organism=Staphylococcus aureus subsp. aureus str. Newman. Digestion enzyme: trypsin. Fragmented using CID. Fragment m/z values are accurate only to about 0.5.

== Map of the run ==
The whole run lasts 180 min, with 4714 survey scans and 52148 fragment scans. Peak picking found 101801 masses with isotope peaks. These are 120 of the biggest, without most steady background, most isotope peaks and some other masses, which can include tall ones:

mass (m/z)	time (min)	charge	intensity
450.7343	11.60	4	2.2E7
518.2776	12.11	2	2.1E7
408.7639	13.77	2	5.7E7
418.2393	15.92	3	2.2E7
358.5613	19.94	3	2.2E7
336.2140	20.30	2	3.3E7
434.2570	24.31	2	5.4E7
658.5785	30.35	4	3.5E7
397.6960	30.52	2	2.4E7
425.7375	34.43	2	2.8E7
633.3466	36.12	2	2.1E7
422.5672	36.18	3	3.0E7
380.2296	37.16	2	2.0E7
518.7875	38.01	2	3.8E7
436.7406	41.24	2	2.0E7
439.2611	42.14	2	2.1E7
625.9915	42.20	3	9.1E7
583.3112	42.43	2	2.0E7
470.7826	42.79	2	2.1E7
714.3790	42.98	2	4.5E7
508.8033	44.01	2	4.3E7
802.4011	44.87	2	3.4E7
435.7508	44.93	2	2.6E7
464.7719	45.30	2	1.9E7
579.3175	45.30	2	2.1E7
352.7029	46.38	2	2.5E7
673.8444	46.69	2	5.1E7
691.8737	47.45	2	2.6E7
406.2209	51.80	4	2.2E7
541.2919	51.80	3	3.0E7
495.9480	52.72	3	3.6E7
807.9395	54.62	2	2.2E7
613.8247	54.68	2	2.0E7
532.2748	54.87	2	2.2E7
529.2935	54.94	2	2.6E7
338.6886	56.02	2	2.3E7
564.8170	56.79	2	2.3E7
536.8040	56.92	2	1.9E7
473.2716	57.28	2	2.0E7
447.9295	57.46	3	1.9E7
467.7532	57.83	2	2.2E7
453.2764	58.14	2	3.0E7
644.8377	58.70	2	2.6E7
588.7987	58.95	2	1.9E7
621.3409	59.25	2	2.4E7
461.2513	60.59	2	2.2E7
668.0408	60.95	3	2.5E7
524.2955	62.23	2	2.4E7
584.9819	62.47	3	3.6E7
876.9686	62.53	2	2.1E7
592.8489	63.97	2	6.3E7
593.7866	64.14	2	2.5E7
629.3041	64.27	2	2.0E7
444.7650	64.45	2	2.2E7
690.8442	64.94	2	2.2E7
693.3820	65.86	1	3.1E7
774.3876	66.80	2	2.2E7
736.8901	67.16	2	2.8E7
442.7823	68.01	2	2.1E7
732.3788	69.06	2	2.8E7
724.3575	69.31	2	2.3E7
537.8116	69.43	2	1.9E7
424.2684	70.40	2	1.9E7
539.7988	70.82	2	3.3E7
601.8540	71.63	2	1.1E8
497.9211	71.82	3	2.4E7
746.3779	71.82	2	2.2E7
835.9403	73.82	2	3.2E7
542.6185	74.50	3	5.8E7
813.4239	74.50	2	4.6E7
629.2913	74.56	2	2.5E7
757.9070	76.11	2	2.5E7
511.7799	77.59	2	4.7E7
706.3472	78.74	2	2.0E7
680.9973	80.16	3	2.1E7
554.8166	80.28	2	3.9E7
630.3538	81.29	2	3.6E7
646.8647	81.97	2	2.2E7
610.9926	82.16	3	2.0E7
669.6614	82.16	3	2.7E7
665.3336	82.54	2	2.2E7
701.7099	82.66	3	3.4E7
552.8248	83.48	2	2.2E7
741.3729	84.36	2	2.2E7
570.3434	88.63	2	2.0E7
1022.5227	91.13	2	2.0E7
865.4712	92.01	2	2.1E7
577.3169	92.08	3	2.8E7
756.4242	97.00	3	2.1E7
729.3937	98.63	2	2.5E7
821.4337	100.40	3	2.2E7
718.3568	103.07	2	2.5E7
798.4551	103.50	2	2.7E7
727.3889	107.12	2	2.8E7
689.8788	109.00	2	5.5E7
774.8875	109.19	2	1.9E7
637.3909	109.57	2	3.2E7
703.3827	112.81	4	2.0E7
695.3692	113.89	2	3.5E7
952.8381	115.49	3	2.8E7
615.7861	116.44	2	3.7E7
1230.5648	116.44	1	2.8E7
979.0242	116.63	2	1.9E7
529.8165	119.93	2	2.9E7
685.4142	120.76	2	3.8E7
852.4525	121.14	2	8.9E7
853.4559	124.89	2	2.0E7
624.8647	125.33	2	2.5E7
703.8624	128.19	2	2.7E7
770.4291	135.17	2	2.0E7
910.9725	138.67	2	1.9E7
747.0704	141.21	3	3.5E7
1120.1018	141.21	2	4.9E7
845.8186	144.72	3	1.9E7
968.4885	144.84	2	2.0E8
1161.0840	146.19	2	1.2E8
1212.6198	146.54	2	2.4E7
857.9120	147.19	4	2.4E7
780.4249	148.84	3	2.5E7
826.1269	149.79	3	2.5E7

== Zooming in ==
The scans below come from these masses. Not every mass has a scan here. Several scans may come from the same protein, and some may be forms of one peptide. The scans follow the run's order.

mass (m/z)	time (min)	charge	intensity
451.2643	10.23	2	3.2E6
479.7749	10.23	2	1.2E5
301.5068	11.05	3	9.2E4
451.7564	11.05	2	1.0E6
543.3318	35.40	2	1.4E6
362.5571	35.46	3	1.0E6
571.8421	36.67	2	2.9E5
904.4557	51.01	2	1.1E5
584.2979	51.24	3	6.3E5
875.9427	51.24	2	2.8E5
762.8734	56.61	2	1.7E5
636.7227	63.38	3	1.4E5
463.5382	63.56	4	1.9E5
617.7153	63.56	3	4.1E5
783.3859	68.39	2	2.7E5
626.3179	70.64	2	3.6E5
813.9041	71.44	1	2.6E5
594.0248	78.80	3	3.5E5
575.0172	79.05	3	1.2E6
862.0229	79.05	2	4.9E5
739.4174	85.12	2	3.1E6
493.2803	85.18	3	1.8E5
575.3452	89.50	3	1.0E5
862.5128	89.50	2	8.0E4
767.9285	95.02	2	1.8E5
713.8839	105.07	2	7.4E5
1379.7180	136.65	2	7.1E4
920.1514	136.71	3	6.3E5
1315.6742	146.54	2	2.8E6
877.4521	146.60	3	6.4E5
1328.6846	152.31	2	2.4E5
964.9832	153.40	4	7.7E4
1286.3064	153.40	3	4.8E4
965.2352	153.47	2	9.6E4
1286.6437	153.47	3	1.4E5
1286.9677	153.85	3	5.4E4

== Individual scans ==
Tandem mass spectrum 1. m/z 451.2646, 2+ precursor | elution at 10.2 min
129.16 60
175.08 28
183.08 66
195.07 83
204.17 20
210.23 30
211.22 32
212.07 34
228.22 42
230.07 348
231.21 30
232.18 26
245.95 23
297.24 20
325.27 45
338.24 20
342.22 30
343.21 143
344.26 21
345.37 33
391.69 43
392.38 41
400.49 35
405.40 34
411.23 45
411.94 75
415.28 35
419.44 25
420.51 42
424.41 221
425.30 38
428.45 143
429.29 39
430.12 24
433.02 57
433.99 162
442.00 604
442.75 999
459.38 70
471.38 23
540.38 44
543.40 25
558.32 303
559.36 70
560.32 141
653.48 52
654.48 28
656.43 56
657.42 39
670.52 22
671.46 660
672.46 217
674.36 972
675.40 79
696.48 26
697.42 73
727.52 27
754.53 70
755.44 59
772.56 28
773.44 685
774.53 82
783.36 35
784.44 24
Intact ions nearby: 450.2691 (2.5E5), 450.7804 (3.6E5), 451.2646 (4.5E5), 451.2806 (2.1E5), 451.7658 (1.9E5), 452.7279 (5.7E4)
Interpreted peaks: y1 at 175.08, b2-H2O at 210.23, b2-NH3 at 211.22, b2 at 228.22, y4 2+ at 230.07, b3-NH3 at 325.27, b3 at 342.22, y3 at 345.37, prec-H2O 2+ at 442.75, y4 at 459.38, b5-NH3 at 540.38, y5 at 560.32, y6-H2O at 656.43, b6 at 670.52, y6 at 674.36, y6 iso1 at 675.40, b7 at 727.52, y7 at 773.44, y7 iso1 at 774.53
ID: KVNTNLGR 99%
Source protein: Transaldolase (NWMN_1672, A0A0H3K955)

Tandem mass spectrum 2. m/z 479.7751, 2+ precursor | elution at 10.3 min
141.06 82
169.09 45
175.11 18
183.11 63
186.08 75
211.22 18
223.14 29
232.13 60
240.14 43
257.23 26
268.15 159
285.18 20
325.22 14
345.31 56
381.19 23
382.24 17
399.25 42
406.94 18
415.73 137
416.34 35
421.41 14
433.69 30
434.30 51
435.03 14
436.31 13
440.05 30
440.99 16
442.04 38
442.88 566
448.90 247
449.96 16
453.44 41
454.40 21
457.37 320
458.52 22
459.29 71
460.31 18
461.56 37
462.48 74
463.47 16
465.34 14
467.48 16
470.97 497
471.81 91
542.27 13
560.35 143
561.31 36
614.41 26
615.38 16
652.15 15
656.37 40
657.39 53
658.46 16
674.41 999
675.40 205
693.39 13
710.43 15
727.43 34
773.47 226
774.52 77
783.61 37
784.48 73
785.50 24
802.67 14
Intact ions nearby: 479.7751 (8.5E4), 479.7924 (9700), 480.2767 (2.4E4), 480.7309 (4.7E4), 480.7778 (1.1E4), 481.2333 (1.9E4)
Compared with scan 1, the neutral mass is about 57.02 Da heavier. Recurring here: scan 1's y3, y4, y5, y6 and y7. Shifted by that mass: scan 1's b2 to 285.18, b3 to 399.25, b6 to 727.43, b7 to 784.48, y1 to 232.13 (y2 here).
Interpreted peaks: b1 at 186.08, y2 at 232.13, a2 at 257.23, b2-NH3 at 268.15, b2 at 285.18, y3 at 345.31, b3-H2O at 381.19, b3 at 399.25, y4 at 459.29, y4 iso1 at 460.31, prec-H2O 2+ at 470.97, y5 at 560.35, y5 iso1 at 561.31, b5 at 614.41, y6-H2O at 656.37, y6-NH3 at 657.39, y6-NH3 iso1 at 658.46, y6 at 674.41, y6 iso1 at 675.40, b6 at 727.43, y7 at 773.47, y7 iso1 at 774.52, b7 at 784.48, b7 iso1 at 785.50
ID: (cam)-KVNTNLGR 70%; else K(cam)VNTNLGR 20%
Too few site-determining ions to place the modification firmly.
Source protein: Transaldolase (NWMN_1672, A0A0H3K955)

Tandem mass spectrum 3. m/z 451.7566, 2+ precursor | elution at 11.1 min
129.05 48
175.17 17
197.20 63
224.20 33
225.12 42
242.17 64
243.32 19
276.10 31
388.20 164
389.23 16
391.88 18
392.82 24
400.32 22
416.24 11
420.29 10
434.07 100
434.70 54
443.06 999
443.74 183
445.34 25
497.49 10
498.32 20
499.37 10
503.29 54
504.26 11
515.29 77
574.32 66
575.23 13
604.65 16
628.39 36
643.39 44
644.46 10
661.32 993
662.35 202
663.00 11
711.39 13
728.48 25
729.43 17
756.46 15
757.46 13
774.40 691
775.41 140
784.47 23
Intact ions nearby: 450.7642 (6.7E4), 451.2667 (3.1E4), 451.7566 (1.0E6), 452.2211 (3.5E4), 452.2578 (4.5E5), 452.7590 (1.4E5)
Interpreted peaks: y1 at 175.17, b2-H2O at 224.20, b2-NH3 at 225.12, b2 at 242.17, y3 at 388.20, y3 iso1 at 389.23, b4 at 400.32, prec-H2O 2+ at 443.06, b5-NH3 at 498.32, y4 at 503.29, y4 iso1 at 504.26, b5 at 515.29, y5 at 574.32, y5 iso1 at 575.23, y6-H2O at 643.39, y6-H2O iso1 at 644.46, y6 at 661.32, y6 iso1 at 662.35, b7 at 728.48, y7 at 774.40, y7 iso1 at 775.41
ID: KLSADNVR 99%
Source protein: Transaldolase (NWMN_1672, A0A0H3K955)

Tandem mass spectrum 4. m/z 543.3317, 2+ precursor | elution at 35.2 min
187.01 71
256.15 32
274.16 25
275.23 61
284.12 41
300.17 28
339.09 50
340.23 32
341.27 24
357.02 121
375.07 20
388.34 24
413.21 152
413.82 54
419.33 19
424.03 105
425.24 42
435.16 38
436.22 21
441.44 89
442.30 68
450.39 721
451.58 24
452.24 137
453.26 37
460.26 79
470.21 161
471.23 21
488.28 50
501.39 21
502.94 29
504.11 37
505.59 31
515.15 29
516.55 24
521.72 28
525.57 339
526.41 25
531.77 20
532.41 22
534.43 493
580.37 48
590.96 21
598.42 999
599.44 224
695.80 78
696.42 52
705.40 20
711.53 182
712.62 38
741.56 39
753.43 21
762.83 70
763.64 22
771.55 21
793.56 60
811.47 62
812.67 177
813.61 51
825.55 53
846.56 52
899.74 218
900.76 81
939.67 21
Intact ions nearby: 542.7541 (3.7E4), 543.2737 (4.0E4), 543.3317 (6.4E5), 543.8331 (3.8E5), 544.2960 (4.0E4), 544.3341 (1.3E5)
Interpreted peaks: b2 at 187.01, b3-H2O at 256.15, b3 at 274.16, y2 at 275.23, b4 at 375.07, y3 at 388.34, y8-H2O 2+ at 441.44, y8 2+ at 450.39, a5 at 460.26, b5-H2O at 470.21, b5-H2O iso1 at 471.23, b5 at 488.28, y4 at 501.39, prec-H2O 2+ at 534.43, y5 at 598.42, y5 iso1 at 599.44, y6 at 711.53, y6 iso1 at 712.62, b8 at 811.47, y7 at 812.67, y7 iso1 at 813.61, y8 at 899.74, y8 iso1 at 900.76, b9 at 939.67
ID: GESTIPLIKK 99%
Source protein: Transaldolase (NWMN_1672, A0A0H3K955)

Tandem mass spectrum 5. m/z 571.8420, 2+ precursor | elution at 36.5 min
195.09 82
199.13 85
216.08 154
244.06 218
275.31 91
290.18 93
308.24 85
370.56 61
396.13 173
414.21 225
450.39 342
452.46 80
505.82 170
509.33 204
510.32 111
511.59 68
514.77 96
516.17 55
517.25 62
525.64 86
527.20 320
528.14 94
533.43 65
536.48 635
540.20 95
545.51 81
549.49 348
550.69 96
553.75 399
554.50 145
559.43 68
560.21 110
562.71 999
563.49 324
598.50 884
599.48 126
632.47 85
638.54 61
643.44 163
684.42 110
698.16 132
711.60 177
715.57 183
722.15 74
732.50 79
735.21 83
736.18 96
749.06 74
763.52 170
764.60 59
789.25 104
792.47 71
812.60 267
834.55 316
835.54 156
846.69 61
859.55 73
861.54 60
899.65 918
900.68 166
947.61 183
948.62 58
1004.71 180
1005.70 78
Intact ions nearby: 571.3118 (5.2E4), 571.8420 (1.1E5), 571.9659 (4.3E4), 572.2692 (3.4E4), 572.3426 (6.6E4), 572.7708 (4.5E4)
Compared with scan 4, the neutral mass is about 57.02 Da heavier. The peaks in common include that scan's y2, y5, y6, y7, y8 and y8 2+. Moved by the same mass: scan 4's b2 to 244.06.
Interpreted peaks: a2 at 216.08, b2 at 244.06, y2 at 275.31, b4-H2O at 414.21, y8 2+ at 450.39, a5 at 517.25, b5-H2O at 527.20, b5-H2O iso1 at 528.14, prec-H2O 2+ at 562.71, y5 at 598.50, y5 iso1 at 599.48, y6 at 711.60, y7 at 812.60, y8 at 899.65, y8 iso1 at 900.68
ID: (cam)-GESTIPLIKK 65%; else GE(cam)STIPLIKK 10%; else anything else 25%
Too few site-determining ions to place the modification firmly.
Source protein: Transaldolase (NWMN_1672, A0A0H3K955), if the peptide is right

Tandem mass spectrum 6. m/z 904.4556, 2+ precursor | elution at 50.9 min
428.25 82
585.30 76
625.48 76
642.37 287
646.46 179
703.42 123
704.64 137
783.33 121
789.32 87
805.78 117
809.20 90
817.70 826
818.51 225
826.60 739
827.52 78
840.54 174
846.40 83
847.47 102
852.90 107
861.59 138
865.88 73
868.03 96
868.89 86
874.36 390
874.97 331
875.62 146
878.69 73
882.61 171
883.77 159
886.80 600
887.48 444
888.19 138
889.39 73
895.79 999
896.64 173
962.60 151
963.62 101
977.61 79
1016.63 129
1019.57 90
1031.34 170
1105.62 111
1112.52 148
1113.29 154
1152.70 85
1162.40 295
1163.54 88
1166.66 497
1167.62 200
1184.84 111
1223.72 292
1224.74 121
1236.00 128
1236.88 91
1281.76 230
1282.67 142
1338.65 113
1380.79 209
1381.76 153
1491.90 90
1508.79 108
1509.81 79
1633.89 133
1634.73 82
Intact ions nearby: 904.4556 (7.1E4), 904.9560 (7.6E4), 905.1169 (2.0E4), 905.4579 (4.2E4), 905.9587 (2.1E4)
Interpreted peaks: b3 at 428.25, b5-NH3 at 625.48, b5 at 642.37, y6 at 646.46, b7 at 846.40, y15 2+ at 847.47, y8 at 861.59, prec-H2O 2+ at 895.79, y9 at 962.60, y9 iso1 at 963.62, y11 at 1166.66, y11 iso1 at 1167.62, y12 at 1281.76, y12 iso1 at 1282.67, y13 at 1380.79, y13 iso1 at 1381.76, y14 at 1508.79, y14 iso1 at 1509.81, a15 at 1633.89
ID: NK(cam)QVDGFTTNPSLMAK 45%; else (cam)-NKQVDGFTTNPSLMAK 25%; else anything else 30%
Too few site-determining ions to place the modification firmly.
Source protein: Transaldolase (NWMN_1672, A0A0H3K955), if the peptide is right

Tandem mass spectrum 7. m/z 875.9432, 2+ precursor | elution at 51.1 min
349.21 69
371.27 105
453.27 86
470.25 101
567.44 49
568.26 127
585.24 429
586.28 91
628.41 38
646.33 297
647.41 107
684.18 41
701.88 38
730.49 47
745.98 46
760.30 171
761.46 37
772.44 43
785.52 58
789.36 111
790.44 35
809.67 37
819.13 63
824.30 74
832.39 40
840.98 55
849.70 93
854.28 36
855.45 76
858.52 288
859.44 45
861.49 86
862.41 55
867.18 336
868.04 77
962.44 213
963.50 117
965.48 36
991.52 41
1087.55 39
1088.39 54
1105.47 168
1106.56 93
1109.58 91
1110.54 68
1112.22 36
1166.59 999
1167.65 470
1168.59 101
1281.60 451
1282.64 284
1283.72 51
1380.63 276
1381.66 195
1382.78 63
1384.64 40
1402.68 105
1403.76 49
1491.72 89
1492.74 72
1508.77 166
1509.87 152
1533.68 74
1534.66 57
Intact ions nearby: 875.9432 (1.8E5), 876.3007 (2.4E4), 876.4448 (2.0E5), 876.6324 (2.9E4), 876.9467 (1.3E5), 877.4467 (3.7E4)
Interpreted peaks: y3 at 349.21, b3 at 371.27, b4-NH3 at 453.27, b4 at 470.25, b5-NH3 at 568.26, b5 at 585.24, b5 iso1 at 586.28, y6-H2O at 628.41, y6 at 646.33, y6 iso1 at 647.41, y7 at 760.30, b7-NH3 at 772.44, b7 at 789.36, b7 iso1 at 790.44, y15 2+ at 819.13, y8 at 861.49, prec-H2O 2+ at 867.18, y9 at 962.44, y9 iso1 at 963.50, b9 at 991.52, b10-H2O at 1087.55, b10-NH3 at 1088.39, b10 at 1105.47, b10 iso1 at 1106.56, y10 at 1109.58, y10 iso1 at 1110.54, y11 at 1166.59, y11 iso1 at 1167.65, y12 at 1281.60, y12 iso1 at 1282.64, y13 at 1380.63, y13 iso1 at 1381.66, b13-H2O at 1384.64, b13 at 1402.68, b13 iso1 at 1403.76, y14-NH3 at 1491.72, y14-NH3 iso1 at 1492.74, y14 at 1508.77, y14 iso1 at 1509.87, b14 at 1533.68, b14 iso1 at 1534.66
ID: NKQVDGFTTNPSLMAK 99%
Source protein: Transaldolase (NWMN_1672, A0A0H3K955)

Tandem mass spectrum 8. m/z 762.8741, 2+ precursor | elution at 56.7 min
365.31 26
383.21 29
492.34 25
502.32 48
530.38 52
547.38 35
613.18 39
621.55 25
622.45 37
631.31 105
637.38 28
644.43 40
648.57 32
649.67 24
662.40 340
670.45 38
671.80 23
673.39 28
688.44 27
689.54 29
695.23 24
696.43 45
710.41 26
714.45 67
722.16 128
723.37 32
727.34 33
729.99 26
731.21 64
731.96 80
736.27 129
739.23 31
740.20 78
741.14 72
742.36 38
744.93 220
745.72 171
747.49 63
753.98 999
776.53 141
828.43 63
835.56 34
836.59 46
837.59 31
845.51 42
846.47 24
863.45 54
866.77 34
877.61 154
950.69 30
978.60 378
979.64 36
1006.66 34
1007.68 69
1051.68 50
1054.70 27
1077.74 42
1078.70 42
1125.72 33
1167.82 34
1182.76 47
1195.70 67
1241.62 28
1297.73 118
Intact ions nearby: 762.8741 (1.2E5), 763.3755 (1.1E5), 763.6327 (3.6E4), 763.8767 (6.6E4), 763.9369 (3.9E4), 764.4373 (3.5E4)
Interpreted peaks: y3 at 365.31, b4-NH3 at 383.21, b5-NH3 at 530.38, b6-NH3 at 631.31, y6-H2O at 644.43, y6 at 662.40, prec-H2O 2+ at 753.98, y7 at 776.53, b8-H2O at 845.51, b8 at 863.45, y8 at 877.61, y9 at 978.60, y9 iso1 at 979.64, y10 at 1125.72, y11 at 1182.76, y12 at 1297.73
ID: QVDGFTTNPSLM(ox)AK 99%
Source protein: Transaldolase (NWMN_1672, A0A0H3K955)

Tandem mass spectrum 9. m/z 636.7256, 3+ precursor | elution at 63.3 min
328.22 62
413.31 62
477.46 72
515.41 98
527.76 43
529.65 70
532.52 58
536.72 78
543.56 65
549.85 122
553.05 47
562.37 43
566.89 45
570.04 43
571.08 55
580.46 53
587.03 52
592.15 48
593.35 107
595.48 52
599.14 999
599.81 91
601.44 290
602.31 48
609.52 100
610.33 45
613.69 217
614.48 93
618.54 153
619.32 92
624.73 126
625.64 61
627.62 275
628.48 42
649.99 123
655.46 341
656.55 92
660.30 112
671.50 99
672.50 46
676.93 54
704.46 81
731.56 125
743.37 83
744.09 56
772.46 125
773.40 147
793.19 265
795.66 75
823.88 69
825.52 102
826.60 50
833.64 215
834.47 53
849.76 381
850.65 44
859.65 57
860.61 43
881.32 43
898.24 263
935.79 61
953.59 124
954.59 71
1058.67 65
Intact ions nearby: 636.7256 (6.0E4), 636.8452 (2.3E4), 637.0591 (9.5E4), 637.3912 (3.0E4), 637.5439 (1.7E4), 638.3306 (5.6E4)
Interpreted peaks: y9 2+ at 543.56, y16 3+ at 599.14, b12-H2O 2+ at 618.54, y5 at 655.46, y5 iso1 at 656.55, y13 2+ at 743.37, y14 2+ at 793.19, y15 2+ at 849.76, y16 2+ at 898.24
ID: IPIVNTKGESTIPLIK(cam)K 50%; else anything else 50%
Source protein: Transaldolase (NWMN_1672, A0A0H3K955), if the peptide is right

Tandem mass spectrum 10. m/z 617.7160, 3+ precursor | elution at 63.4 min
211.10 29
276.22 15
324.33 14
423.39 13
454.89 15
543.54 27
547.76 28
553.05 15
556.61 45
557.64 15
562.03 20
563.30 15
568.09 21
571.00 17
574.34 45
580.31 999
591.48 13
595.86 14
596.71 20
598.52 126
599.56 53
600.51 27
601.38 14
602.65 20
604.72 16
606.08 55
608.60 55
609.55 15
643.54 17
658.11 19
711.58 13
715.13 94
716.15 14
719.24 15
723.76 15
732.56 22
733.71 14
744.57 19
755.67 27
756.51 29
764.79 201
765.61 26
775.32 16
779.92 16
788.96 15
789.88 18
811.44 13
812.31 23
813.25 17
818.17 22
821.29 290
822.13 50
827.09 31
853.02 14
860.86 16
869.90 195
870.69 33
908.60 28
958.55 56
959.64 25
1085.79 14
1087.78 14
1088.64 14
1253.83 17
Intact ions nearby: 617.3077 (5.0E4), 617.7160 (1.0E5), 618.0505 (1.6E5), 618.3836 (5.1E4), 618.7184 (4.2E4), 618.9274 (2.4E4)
Interpreted peaks: b2 at 211.10, y10 2+ at 543.54, y15 3+ at 547.76, y16 3+ or y5-H2O at 580.31, y5 at 598.52, y5 iso1 at 599.56, y13 2+ at 715.13, b14 2+ at 732.56, y14 2+ at 764.79, y15 2+ at 821.29, y16 2+ at 869.90
ID: IPIVNTKGESTIPLIKK 99%
Source protein: Transaldolase (NWMN_1672, A0A0H3K955)

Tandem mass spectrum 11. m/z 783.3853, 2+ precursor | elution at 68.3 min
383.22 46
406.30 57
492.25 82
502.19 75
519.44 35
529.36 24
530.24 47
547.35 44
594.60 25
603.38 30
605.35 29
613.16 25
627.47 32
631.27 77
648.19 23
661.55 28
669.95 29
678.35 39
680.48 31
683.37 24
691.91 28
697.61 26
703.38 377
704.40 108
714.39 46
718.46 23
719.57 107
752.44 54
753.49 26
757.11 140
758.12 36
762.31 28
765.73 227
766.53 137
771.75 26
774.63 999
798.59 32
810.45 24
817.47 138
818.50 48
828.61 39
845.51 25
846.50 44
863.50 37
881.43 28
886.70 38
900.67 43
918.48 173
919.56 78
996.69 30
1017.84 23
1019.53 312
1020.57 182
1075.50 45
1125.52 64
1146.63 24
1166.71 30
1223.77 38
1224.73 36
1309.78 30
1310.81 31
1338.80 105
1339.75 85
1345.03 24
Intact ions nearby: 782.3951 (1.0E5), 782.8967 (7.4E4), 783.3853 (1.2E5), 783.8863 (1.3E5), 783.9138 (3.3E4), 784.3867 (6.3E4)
Against scan 8, this peptide measures about 41.02 Da heavier. Shared peaks include scan 8's b8. Shifted by that mass: scan 8's y3 to 406.30, y6 to 703.38, y7 to 817.47, y8 to 918.48, y9 to 1019.53.
Interpreted peaks: b4-NH3 at 383.22, y3 at 406.30, b5-H2O at 529.36, b5-NH3 at 530.24, b5 at 547.35, b6-NH3 at 631.27, y12 2+ at 669.95, y6 at 703.38, y6 iso1 at 704.40, y13 2+ at 719.57, prec-H2O 2+ at 774.63, y7 at 817.47, y7 iso1 at 818.50, b8 at 863.50, y8 at 918.48, y8 iso1 at 919.56, y9 at 1019.53, y9 iso1 at 1020.57, y10 at 1166.71, y11 at 1223.77, y11 iso1 at 1224.73, y12 at 1338.80, y12 iso1 at 1339.75
ID: QVDGFTTNPSLM(cam)AK 65%; else QVDGFTTNPSLMAK(cam) 10%; else anything else 25%
Too few site-determining ions to place the modification firmly.
Source protein: Transaldolase (NWMN_1672, A0A0H3K955), if the peptide is right

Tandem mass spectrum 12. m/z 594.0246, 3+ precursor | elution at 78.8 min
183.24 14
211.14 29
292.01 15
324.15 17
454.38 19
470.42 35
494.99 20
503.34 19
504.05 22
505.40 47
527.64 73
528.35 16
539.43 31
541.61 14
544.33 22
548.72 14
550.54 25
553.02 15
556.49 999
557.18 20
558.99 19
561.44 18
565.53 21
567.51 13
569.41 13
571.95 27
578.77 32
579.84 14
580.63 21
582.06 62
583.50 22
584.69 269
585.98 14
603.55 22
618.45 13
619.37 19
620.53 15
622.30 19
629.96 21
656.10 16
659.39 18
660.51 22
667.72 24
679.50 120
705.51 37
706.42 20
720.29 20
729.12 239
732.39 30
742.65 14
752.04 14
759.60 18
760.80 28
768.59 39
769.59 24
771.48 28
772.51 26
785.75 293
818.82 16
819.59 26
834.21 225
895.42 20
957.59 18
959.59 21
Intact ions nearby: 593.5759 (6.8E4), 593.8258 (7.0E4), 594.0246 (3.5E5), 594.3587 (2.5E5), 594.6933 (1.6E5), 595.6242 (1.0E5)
Relative to scan 10, the neutral mass is about 71.07 Da lighter. Recurring here: scan 10's b2. Shifted by that mass, divided by the ion's charge: scan 10's y13 2+ to 679.50 (y12 2+ here), y14 2+ to 729.12 (y13 2+ here), y15 2+ to 785.75 (y14 2+ here), y16 2+ to 834.21 (y15 2+ here).
Interpreted peaks: b2 at 211.14, b9 2+ at 505.40, y15 3+ at 556.49, y10 2+ at 571.95, y5 at 583.50, y12 2+ at 679.50, y13 2+ at 729.12, y7 at 771.48, y14 2+ at 785.75, y15 2+ at 834.21
ID: IPIVNTK(cam)GESTIPLIK 55%; else IPIVNTKGE(cam)STIPLIK 15%; else anything else 30%
Too few site-determining ions to place the modification firmly.
Source protein: Transaldolase (NWMN_1672, A0A0H3K955), if the peptide is right

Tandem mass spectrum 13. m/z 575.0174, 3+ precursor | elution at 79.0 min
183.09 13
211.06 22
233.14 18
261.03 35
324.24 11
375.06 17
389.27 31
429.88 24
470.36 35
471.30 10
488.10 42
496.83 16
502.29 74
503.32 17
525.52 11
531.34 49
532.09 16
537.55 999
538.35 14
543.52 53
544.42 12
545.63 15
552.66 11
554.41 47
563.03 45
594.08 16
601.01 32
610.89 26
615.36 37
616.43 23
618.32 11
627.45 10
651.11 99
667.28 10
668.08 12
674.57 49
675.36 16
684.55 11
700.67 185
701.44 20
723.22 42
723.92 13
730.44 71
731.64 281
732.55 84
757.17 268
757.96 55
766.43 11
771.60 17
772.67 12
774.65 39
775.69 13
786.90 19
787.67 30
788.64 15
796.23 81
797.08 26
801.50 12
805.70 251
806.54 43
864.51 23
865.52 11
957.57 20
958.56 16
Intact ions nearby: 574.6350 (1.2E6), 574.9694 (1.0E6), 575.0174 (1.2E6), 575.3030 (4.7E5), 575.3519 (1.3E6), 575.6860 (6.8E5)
Compared with scan 10, the neutral mass is about 128.10 Da lighter. The peaks in common include that scan's b2. Moved by the same mass, divided by the ion's charge: that scan's y5 to 470.36 (y4 here), y13 2+ to 651.11 (y12 2+ here), y14 2+ to 700.67 (y13 2+ here), y15 2+ to 757.17 (y14 2+ here), y16 2+ to 805.70 (y15 2+ here).
Interpreted peaks: b2 at 211.06, y4 at 470.36, y4 iso1 at 471.30, y15 3+ or b5 at 537.55, y10 2+ at 543.52, y12 2+ at 651.11, y13 2+ at 700.67, y14 2+ at 757.17, y15 2+ at 805.70
ID: IPIVNTKGESTIPLIK 99%
Source protein: Transaldolase (NWMN_1672, A0A0H3K955)

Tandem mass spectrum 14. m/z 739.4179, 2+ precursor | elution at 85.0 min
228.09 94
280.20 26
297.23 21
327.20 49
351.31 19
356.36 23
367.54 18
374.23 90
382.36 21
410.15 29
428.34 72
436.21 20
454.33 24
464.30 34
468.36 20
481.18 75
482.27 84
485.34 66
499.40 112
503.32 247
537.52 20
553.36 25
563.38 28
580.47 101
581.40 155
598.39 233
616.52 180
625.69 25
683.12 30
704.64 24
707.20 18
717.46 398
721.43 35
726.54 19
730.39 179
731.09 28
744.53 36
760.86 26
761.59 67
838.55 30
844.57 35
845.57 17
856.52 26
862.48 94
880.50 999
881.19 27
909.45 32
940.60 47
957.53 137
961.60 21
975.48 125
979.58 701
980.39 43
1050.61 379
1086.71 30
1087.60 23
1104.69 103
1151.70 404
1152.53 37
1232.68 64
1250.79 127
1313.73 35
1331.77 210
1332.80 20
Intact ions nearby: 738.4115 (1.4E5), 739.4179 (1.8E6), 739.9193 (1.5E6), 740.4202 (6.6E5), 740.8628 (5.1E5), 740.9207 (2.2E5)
Interpreted peaks: b2 at 228.09, b3 at 327.20, y3-H2O at 356.36, y3 at 374.23, b4-H2O at 410.15, b4 at 428.34, b5-NH3 at 482.27, y4-H2O at 485.34, b5 at 499.40, y4 at 503.32, b6-H2O at 580.47, b6-NH3 at 581.40, b6 at 598.39, y5 at 616.52, y12 2+ at 683.12, y6 at 717.46, prec-H2O 2+ at 730.39, b7-NH3 at 744.53, b7 at 761.59, b8-H2O at 844.57, b8 at 862.48, y7 at 880.50, b9-H2O at 957.53, y8-H2O at 961.60, b9 at 975.48, y8 at 979.58, y8 iso1 at 980.39, y9 at 1050.61, b10-H2O at 1086.71, b10 at 1104.69, y10 at 1151.70, y10 iso1 at 1152.53, y11 at 1250.79, b12-H2O at 1313.73, b12 at 1331.77, b12 iso1 at 1332.80
ID: LNVTAVYTIEQVK 99%
Source protein: Transaldolase (NWMN_1672, A0A0H3K955)

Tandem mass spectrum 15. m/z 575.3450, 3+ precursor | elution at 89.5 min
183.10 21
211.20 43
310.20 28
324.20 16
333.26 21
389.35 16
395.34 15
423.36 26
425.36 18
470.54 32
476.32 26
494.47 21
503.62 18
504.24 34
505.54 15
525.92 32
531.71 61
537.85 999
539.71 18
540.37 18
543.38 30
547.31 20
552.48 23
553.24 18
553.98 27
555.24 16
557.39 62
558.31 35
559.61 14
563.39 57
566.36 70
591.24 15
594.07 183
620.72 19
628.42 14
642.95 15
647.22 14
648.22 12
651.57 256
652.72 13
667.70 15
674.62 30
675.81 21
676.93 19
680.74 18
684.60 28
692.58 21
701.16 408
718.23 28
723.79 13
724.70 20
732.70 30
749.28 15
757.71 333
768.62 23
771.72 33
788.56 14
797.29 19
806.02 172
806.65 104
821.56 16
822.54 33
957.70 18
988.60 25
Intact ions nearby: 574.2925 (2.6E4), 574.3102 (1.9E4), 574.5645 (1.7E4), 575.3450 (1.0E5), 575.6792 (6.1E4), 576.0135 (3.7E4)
Compared with scan 13, the neutral mass is about 0.98 Da heavier. The peaks in common include that scan's b2, y10 2+, y12 2+, y13 2+ and y15 2+.
Interpreted peaks: b2 at 211.20, b4 at 423.36, y15 3+ at 537.85, y10 2+ at 543.38, y11 2+ at 594.07, y12 2+ at 651.57, y6 at 684.60, y13 2+ at 701.16, y14 2+ at 757.71, y7 at 771.72, y15 2+ at 806.02
ID: IPIVN(deam)TKGESTIPLIK 98%
Source protein: Transaldolase (NWMN_1672, A0A0H3K955)

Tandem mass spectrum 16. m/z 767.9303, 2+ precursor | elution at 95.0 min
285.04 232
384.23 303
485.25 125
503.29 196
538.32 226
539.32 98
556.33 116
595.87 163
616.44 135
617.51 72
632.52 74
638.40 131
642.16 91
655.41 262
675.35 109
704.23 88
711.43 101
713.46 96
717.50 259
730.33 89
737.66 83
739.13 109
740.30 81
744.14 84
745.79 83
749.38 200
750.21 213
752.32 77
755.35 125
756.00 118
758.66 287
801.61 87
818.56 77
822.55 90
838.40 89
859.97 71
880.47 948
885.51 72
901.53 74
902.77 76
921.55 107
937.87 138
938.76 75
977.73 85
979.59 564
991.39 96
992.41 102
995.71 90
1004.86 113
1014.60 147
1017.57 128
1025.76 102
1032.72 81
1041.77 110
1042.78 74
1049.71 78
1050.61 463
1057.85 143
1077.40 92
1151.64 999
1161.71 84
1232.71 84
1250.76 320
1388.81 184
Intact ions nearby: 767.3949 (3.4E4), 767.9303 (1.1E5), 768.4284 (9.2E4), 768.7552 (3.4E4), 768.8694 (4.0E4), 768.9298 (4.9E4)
Interpreted peaks: b2 at 285.04, b3 at 384.23, b4 at 485.25, y4 at 503.29, b5-H2O at 538.32, b5 at 556.33, y5 at 616.44, y5 iso1 at 617.51, b6-NH3 at 638.40, b6 at 655.41, y6 at 717.50, b7 at 818.56, y7 at 880.47, b8-H2O at 901.53, y8 at 979.59, b9-H2O at 1014.60, y9 at 1050.61, y10 at 1151.64, b10 at 1161.71, y11-H2O at 1232.71, y11 at 1250.76, b12 at 1388.81
ID: (cam)-LNVTAVYTIEQVK 50%; else anything else 50%
Source protein: Transaldolase (NWMN_1672, A0A0H3K955), if the peptide is right

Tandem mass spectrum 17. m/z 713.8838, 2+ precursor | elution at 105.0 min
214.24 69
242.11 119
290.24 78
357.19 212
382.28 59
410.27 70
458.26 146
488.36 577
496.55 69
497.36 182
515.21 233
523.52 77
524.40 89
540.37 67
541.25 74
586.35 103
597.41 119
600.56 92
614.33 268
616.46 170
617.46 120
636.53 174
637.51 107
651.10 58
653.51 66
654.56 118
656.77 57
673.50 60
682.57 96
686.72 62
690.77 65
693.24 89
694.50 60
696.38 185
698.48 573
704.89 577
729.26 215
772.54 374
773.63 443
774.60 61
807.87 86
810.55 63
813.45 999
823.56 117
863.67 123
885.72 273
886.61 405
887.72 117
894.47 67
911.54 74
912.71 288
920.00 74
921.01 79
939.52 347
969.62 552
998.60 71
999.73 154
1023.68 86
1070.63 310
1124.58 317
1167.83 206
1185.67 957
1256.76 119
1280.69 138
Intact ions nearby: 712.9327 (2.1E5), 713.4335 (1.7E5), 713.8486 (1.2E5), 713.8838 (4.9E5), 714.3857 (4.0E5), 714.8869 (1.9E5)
Interpreted peaks: a2 at 214.24, b2 at 242.11, b3 at 357.19, b4 at 458.26, y4 at 488.36, b5-H2O at 497.36, b5 at 515.21, a6 at 586.35, b6 at 614.33, y6 at 698.48, prec-H2O 2+ at 704.89, b7 at 729.26, y7 at 813.45, y8-H2O at 894.47, a9 at 911.54, y8 at 912.71, b9 at 939.52, y9 at 969.62, y10 at 1070.63, y11 at 1185.67, y12 at 1256.76, b12 at 1280.69
ID: (cam)-IADTGVDPLPLMK 85%; else anything else 15%
Source protein: Transaldolase (NWMN_1672, A0A0H3K955)

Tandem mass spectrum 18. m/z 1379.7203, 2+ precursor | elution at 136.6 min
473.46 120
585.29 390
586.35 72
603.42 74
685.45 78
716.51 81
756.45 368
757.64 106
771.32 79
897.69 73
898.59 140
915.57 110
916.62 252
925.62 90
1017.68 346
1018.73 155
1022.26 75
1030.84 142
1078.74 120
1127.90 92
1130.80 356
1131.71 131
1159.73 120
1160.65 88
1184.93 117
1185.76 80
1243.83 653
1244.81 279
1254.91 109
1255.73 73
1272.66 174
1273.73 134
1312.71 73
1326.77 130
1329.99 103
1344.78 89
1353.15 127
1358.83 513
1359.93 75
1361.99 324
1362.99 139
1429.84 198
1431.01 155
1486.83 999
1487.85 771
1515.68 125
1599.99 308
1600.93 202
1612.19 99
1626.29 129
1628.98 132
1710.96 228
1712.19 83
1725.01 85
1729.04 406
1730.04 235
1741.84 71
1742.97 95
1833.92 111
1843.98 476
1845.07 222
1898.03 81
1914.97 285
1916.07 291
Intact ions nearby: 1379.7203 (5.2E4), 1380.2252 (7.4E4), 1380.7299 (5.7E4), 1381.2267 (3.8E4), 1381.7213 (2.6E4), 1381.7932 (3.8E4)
Interpreted peaks: y4 at 473.46, b5-H2O at 585.29, b5 at 603.42, b6 at 716.51, y7 at 756.45, y7 iso1 at 757.64, b8-H2O at 897.69, b8-NH3 or y8-H2O at 898.59, b8 at 915.57, y8 at 916.62, y9 at 1017.68, y9 iso1 at 1018.73, y19 2+ at 1022.26, y20 2+ at 1078.74, y10 at 1130.80, b10 at 1159.73, b10 iso1 at 1160.65, y11 at 1243.83, y11 iso1 at 1244.81, b11 at 1272.66, b11 iso1 at 1273.73, b12-NH3 at 1312.71, y12 at 1358.83, y12 iso1 at 1359.93, y13 at 1429.84, y13 iso1 at 1431.01, y14 at 1486.83, y14 iso1 at 1487.85, b14 at 1515.68, y15 at 1599.99, y15 iso1 at 1600.93, b15 at 1628.98, y16-H2O at 1710.96, b16-NH3 at 1725.01, y16 at 1729.04, y16 iso1 at 1730.04, b16 at 1741.84, b16 iso1 at 1742.97, y17 at 1843.98, y17 iso1 at 1845.07, y18-NH3 at 1898.03, y18 at 1914.97, y18 iso1 at 1916.07
ID: ELFNVIQADEIGADIITC(cam)PADVVKK 99%
Source protein: Transaldolase (NWMN_1672, A0A0H3K955)

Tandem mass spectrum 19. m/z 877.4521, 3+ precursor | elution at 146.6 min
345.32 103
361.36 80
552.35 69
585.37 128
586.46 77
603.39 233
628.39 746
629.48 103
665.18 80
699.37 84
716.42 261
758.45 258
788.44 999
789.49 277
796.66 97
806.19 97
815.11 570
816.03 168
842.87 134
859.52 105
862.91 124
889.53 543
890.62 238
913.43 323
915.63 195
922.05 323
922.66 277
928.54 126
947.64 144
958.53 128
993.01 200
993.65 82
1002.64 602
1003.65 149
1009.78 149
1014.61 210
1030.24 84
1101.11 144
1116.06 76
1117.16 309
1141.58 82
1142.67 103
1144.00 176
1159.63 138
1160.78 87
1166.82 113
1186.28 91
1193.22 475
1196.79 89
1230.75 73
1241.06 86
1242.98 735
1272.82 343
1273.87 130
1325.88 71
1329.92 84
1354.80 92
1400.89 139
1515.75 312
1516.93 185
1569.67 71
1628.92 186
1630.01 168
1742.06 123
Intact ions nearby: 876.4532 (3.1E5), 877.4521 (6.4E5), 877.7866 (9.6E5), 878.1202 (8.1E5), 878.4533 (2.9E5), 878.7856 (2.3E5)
Against scan 18, this peptide measures about 128.09 Da lighter. Recurring here: scan 18's b5, b6, b8, b10, b11, b14, b15 and b16. Shifted by that mass: that scan's y4 to 345.32 (y3 here), y7 to 628.39 (y6 here), y8 to 788.44 (y7 here), y9 to 889.53 (y8 here), y10 to 1002.64 (y9 here).
Interpreted peaks: y3 at 345.32, b5-H2O at 585.37, b5 at 603.39, y6 at 628.39, y6 iso1 at 629.48, b12 2+ at 665.18, b6-NH3 at 699.37, b6 at 716.42, b14 2+ at 758.45, y7 at 788.44, y7 iso1 at 789.49, b15-H2O 2+ at 806.19, b15 2+ at 815.11, y8 at 889.53, y8 iso1 at 890.62, b8 at 915.63, b17 2+ at 922.05, b18-H2O 2+ at 993.01, y9 at 1002.64, y9 iso1 at 1003.65, y19 2+ at 1014.61, b10-H2O at 1141.58, b10-NH3 at 1142.67, b21 2+ at 1144.00, b10 at 1159.63, b10 iso1 at 1160.78, b22 2+ at 1193.22, y11 at 1230.75, b23 2+ at 1242.98, b11 at 1272.82, b11 iso1 at 1273.87, b13 at 1400.89, b14 at 1515.75, b14 iso1 at 1516.93, b15 at 1628.92, b15 iso1 at 1630.01, b16 at 1742.06
ID: ELFNVIQADEIGADIITC(cam)PADVVK 99%
Source protein: Transaldolase (NWMN_1672, A0A0H3K955)

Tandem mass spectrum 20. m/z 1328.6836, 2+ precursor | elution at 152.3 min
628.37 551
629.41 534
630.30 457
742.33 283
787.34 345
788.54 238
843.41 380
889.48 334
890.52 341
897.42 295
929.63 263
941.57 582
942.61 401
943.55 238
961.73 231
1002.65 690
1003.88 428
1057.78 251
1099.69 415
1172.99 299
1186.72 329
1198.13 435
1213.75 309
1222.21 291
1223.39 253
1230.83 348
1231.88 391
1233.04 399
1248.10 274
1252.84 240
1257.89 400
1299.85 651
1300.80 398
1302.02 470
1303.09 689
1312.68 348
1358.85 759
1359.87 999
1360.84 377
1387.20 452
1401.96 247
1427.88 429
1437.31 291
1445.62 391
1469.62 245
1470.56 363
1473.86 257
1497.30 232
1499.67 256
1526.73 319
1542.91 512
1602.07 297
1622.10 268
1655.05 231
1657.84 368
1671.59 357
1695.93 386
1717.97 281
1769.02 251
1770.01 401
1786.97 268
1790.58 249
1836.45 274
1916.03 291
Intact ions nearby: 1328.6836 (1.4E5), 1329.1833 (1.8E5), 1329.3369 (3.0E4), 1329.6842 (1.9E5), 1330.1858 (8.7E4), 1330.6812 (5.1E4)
Interpreted peaks: y6 at 628.37, y8 at 889.48, b8 at 941.57, b8 iso1 at 942.61, y9 at 1002.65, y11 at 1230.83, y13 at 1358.85, b15 at 1655.05, y17-H2O at 1769.02, y17 at 1786.97
ID: (+26)-ELFNVIQADEIGADIITC(cam)PADVVK 40%; else anything else 60%
Source protein: Transaldolase (NWMN_1672, A0A0H3K955), if the peptide is right

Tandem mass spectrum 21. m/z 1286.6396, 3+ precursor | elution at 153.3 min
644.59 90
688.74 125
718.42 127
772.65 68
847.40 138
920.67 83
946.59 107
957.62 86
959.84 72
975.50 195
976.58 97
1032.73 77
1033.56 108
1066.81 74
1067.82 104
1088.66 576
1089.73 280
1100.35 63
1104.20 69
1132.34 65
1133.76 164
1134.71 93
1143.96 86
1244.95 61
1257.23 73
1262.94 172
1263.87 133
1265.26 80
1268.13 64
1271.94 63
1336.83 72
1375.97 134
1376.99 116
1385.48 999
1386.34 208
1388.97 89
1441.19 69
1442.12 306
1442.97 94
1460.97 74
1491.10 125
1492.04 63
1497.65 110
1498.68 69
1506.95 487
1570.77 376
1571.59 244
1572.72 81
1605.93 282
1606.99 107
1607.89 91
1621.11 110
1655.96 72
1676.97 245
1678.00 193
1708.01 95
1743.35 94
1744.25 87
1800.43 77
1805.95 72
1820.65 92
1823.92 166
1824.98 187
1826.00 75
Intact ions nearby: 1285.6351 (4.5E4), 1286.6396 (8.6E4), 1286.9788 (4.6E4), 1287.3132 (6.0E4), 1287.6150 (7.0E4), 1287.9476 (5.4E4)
Interpreted peaks: y6 at 644.59, y12 2+ at 688.74, b7 at 718.42, y7 at 772.65, b9-H2O at 957.62, b9 at 975.50, b9 iso1 at 976.58, y9 at 1032.73, b10 at 1088.66, b10 iso1 at 1089.73, y19 2+ at 1100.35, y30 3+ at 1104.20, y10 at 1133.76, y10 iso1 at 1134.71, y20 2+ at 1143.96, y11-H2O at 1244.95, y11 or y34 3+ at 1262.94, y24 2+ at 1336.83, y12 at 1375.97, y12 iso1 at 1376.99, y25 2+ at 1385.48, y26 2+ at 1442.12, y13 at 1491.10, y13 iso1 at 1492.04, y28 2+ at 1570.77, y14 at 1605.93, y14 iso1 at 1606.99, y15 at 1676.97, y15 iso1 at 1678.00, y16 at 1823.92, y16 iso1 at 1824.98
ID: AFAEEAVKEIPDASISFEVFADDLETMEKEAAILK as its M+1 isotope 99%
Source protein: Transaldolase (NWMN_1672, A0A0H3K955)

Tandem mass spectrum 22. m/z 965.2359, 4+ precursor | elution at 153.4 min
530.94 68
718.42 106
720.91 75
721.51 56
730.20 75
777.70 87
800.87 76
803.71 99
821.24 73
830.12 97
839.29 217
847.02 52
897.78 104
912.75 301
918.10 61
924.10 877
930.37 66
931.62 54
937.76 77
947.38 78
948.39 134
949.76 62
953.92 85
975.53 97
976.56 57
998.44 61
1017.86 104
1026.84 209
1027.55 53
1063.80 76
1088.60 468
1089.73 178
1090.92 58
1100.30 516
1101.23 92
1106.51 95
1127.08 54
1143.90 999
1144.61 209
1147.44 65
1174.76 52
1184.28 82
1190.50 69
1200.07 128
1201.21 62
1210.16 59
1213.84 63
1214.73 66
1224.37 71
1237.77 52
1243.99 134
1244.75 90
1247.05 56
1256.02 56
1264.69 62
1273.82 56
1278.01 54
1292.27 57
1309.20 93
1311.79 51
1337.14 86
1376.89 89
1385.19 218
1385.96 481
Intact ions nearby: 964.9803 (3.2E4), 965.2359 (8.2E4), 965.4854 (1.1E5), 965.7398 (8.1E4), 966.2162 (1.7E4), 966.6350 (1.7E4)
Interpreted peaks: b7 at 718.42, y14 2+ at 803.71, b16 2+ at 830.12, y15 2+ at 839.29, y16 2+ at 912.75, y25 3+ at 924.10, b9 at 975.53, b9 iso1 at 976.56, b19 2+ or y18-H2O 2+ at 1017.86, y18 2+ at 1026.84, b10 at 1088.60, b10 iso1 at 1089.73, y19 2+ at 1100.30, y20 2+ at 1143.90, b22 2+ at 1184.28, y21 2+ or b33 3+ at 1200.07, y22 2+ at 1243.99, y24 2+ at 1337.14, y25 2+ at 1385.19
ID: AFAEEAVKEIPDASISFEVFADDLETMEKEAAILK as its M+1 isotope 90%
Source protein: Transaldolase (NWMN_1672, A0A0H3K955)

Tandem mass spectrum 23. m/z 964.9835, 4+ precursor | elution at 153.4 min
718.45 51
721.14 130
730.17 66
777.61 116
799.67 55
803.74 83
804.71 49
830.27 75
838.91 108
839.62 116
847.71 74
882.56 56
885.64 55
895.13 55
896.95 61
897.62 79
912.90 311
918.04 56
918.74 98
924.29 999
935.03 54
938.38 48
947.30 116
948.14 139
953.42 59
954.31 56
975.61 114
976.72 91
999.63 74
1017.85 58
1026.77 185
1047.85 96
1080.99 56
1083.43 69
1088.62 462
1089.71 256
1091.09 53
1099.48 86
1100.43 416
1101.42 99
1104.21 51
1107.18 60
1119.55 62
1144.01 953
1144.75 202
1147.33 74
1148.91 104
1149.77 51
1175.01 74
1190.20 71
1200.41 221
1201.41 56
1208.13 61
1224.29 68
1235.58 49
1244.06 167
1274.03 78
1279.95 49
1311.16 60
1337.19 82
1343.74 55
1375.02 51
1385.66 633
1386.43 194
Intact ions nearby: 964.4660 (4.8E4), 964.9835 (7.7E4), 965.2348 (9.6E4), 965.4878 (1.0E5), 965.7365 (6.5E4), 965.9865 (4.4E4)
Interpreted peaks: b7 at 718.45, y14 2+ at 803.74, y15 2+ at 838.91, y16 2+ at 912.90, y25 3+ at 924.29, b9 at 975.61, y18 2+ at 1026.77, b10 at 1088.62, b10 iso1 at 1089.71, y19 2+ at 1100.43, y20 2+ at 1144.01, y21 2+ at 1200.41, y22 2+ at 1244.06, y25 2+ at 1385.66
ID: AFAEEAVKEIPDASISFEVFADDLETMEKEAAILK 90%
Source protein: Transaldolase (NWMN_1672, A0A0H3K955)

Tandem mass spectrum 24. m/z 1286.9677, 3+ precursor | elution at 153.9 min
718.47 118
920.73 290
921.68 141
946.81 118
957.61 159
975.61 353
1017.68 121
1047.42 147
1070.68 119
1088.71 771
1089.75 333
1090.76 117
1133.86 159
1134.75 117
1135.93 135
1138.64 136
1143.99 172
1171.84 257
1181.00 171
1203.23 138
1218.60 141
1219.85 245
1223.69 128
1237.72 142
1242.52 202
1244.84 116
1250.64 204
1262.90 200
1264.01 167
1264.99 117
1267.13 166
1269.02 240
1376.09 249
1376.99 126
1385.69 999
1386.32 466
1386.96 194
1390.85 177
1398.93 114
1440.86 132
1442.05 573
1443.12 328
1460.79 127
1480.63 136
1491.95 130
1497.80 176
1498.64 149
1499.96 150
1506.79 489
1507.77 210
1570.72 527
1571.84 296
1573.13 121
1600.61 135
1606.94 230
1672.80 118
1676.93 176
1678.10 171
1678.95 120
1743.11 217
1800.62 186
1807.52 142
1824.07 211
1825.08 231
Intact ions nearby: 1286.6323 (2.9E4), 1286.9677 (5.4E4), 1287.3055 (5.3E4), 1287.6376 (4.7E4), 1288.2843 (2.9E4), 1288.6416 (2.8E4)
Interpreted peaks: b7 at 718.47, b9-H2O at 957.61, b9 at 975.61, b19 2+ or y18-H2O 2+ at 1017.68, b10-H2O at 1070.68, b10 at 1088.71, b10 iso1 at 1089.75, y10 at 1133.86, y10 iso1 at 1134.75, y20 2+ at 1143.99, y11-H2O at 1244.84, y11 at 1262.90, y11 iso1 at 1264.01, b14-H2O at 1440.86, y26 2+ at 1442.05, y28 2+ at 1570.72, y15 at 1676.93, y15 iso1 at 1678.10, b32 2+ at 1743.11, y16 at 1824.07, y16 iso1 at 1825.08
ID: AFAEEAVKEIPDASISFEVFADDLETMEKEAAILK as its M+2 isotope 85%; else anything else 15%
Source protein: Transaldolase (NWMN_1672, A0A0H3K955)

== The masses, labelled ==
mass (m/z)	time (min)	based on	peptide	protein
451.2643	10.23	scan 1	KVNTNLGR	Transaldolase (A0A0H3K955)
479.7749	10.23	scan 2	(cam)-KVNTNLGR (site uncertain)	Transaldolase (A0A0H3K955)
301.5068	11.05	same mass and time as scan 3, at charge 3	KLSADNVR	Transaldolase (A0A0H3K955)
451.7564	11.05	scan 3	KLSADNVR	Transaldolase (A0A0H3K955)
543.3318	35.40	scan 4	GESTIPLIKK	Transaldolase (A0A0H3K955)
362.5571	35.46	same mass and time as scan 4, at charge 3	GESTIPLIKK	Transaldolase (A0A0H3K955)
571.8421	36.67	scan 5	(cam)-GESTIPLIKK (uncertain)	Transaldolase (A0A0H3K955), if the peptide is right
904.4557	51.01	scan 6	NK(cam)QVDGFTTNPSLMAK (only a guess)	Transaldolase (A0A0H3K955), if the peptide is right
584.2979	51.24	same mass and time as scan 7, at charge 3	NKQVDGFTTNPSLMAK	Transaldolase (A0A0H3K955)
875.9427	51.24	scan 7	NKQVDGFTTNPSLMAK	Transaldolase (A0A0H3K955)
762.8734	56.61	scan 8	QVDGFTTNPSLM(ox)AK	Transaldolase (A0A0H3K955)
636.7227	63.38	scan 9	IPIVNTKGESTIPLIK(cam)K (uncertain)	Transaldolase (A0A0H3K955), if the peptide is right
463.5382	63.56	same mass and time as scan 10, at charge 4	IPIVNTKGESTIPLIKK	Transaldolase (A0A0H3K955)
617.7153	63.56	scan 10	IPIVNTKGESTIPLIKK	Transaldolase (A0A0H3K955)
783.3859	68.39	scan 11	QVDGFTTNPSLM(cam)AK (uncertain)	Transaldolase (A0A0H3K955), if the peptide is right
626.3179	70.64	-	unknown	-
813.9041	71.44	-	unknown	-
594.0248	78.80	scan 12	IPIVNTK(cam)GESTIPLIK (uncertain)	Transaldolase (A0A0H3K955), if the peptide is right
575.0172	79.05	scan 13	IPIVNTKGESTIPLIK	Transaldolase (A0A0H3K955)
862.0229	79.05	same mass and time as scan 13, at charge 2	IPIVNTKGESTIPLIK	Transaldolase (A0A0H3K955)
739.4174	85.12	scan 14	LNVTAVYTIEQVK	Transaldolase (A0A0H3K955)
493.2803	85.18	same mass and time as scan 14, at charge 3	LNVTAVYTIEQVK	Transaldolase (A0A0H3K955)
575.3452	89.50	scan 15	IPIVN(deam)TKGESTIPLIK	Transaldolase (A0A0H3K955)
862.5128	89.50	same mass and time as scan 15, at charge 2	IPIVN(deam)TKGESTIPLIK	Transaldolase (A0A0H3K955)
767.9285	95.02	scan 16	(cam)-LNVTAVYTIEQVK (only a guess)	Transaldolase (A0A0H3K955), if the peptide is right
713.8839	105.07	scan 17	(cam)-IADTGVDPLPLMK	Transaldolase (A0A0H3K955)
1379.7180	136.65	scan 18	ELFNVIQADEIGADIITC(cam)PADVVKK	Transaldolase (A0A0H3K955)
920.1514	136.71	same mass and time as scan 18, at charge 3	ELFNVIQADEIGADIITC(cam)PADVVKK	Transaldolase (A0A0H3K955)
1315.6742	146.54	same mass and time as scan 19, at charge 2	ELFNVIQADEIGADIITC(cam)PADVVK	Transaldolase (A0A0H3K955)
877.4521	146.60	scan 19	ELFNVIQADEIGADIITC(cam)PADVVK	Transaldolase (A0A0H3K955)
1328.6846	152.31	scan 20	(+26)-ELFNVIQADEIGADIITC(cam)PADVVK (only a guess)	Transaldolase (A0A0H3K955), if the peptide is right
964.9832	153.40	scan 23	AFAEEAVKEIPDASISFEVFADDLETMEKEAAILK	Transaldolase (A0A0H3K955)
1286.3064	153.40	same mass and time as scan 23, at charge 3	AFAEEAVKEIPDASISFEVFADDLETMEKEAAILK	Transaldolase (A0A0H3K955)
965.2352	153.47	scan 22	AFAEEAVKEIPDASISFEVFADDLETMEKEAAILK as its M+1 isotope	Transaldolase (A0A0H3K955)
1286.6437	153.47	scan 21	AFAEEAVKEIPDASISFEVFADDLETMEKEAAILK as its M+1 isotope	Transaldolase (A0A0H3K955)
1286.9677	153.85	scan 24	AFAEEAVKEIPDASISFEVFADDLETMEKEAAILK as its M+2 isotope	Transaldolase (A0A0H3K955)

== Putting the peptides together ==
- Scans 1, 2, 3, 4, 7, 8, 10, 13, 14, 15, 17, 18, 19, 21, 22, 23 and 24: 12 peptides of Transaldolase (NWMN_1672, A0A0H3K955). These scans cover residues 24-39, 47-81, 91-127, 148-160 and 181-212 of its 237 residues. Scans 5, 6, 9, 11, 12, 16 and 20 may belong here too.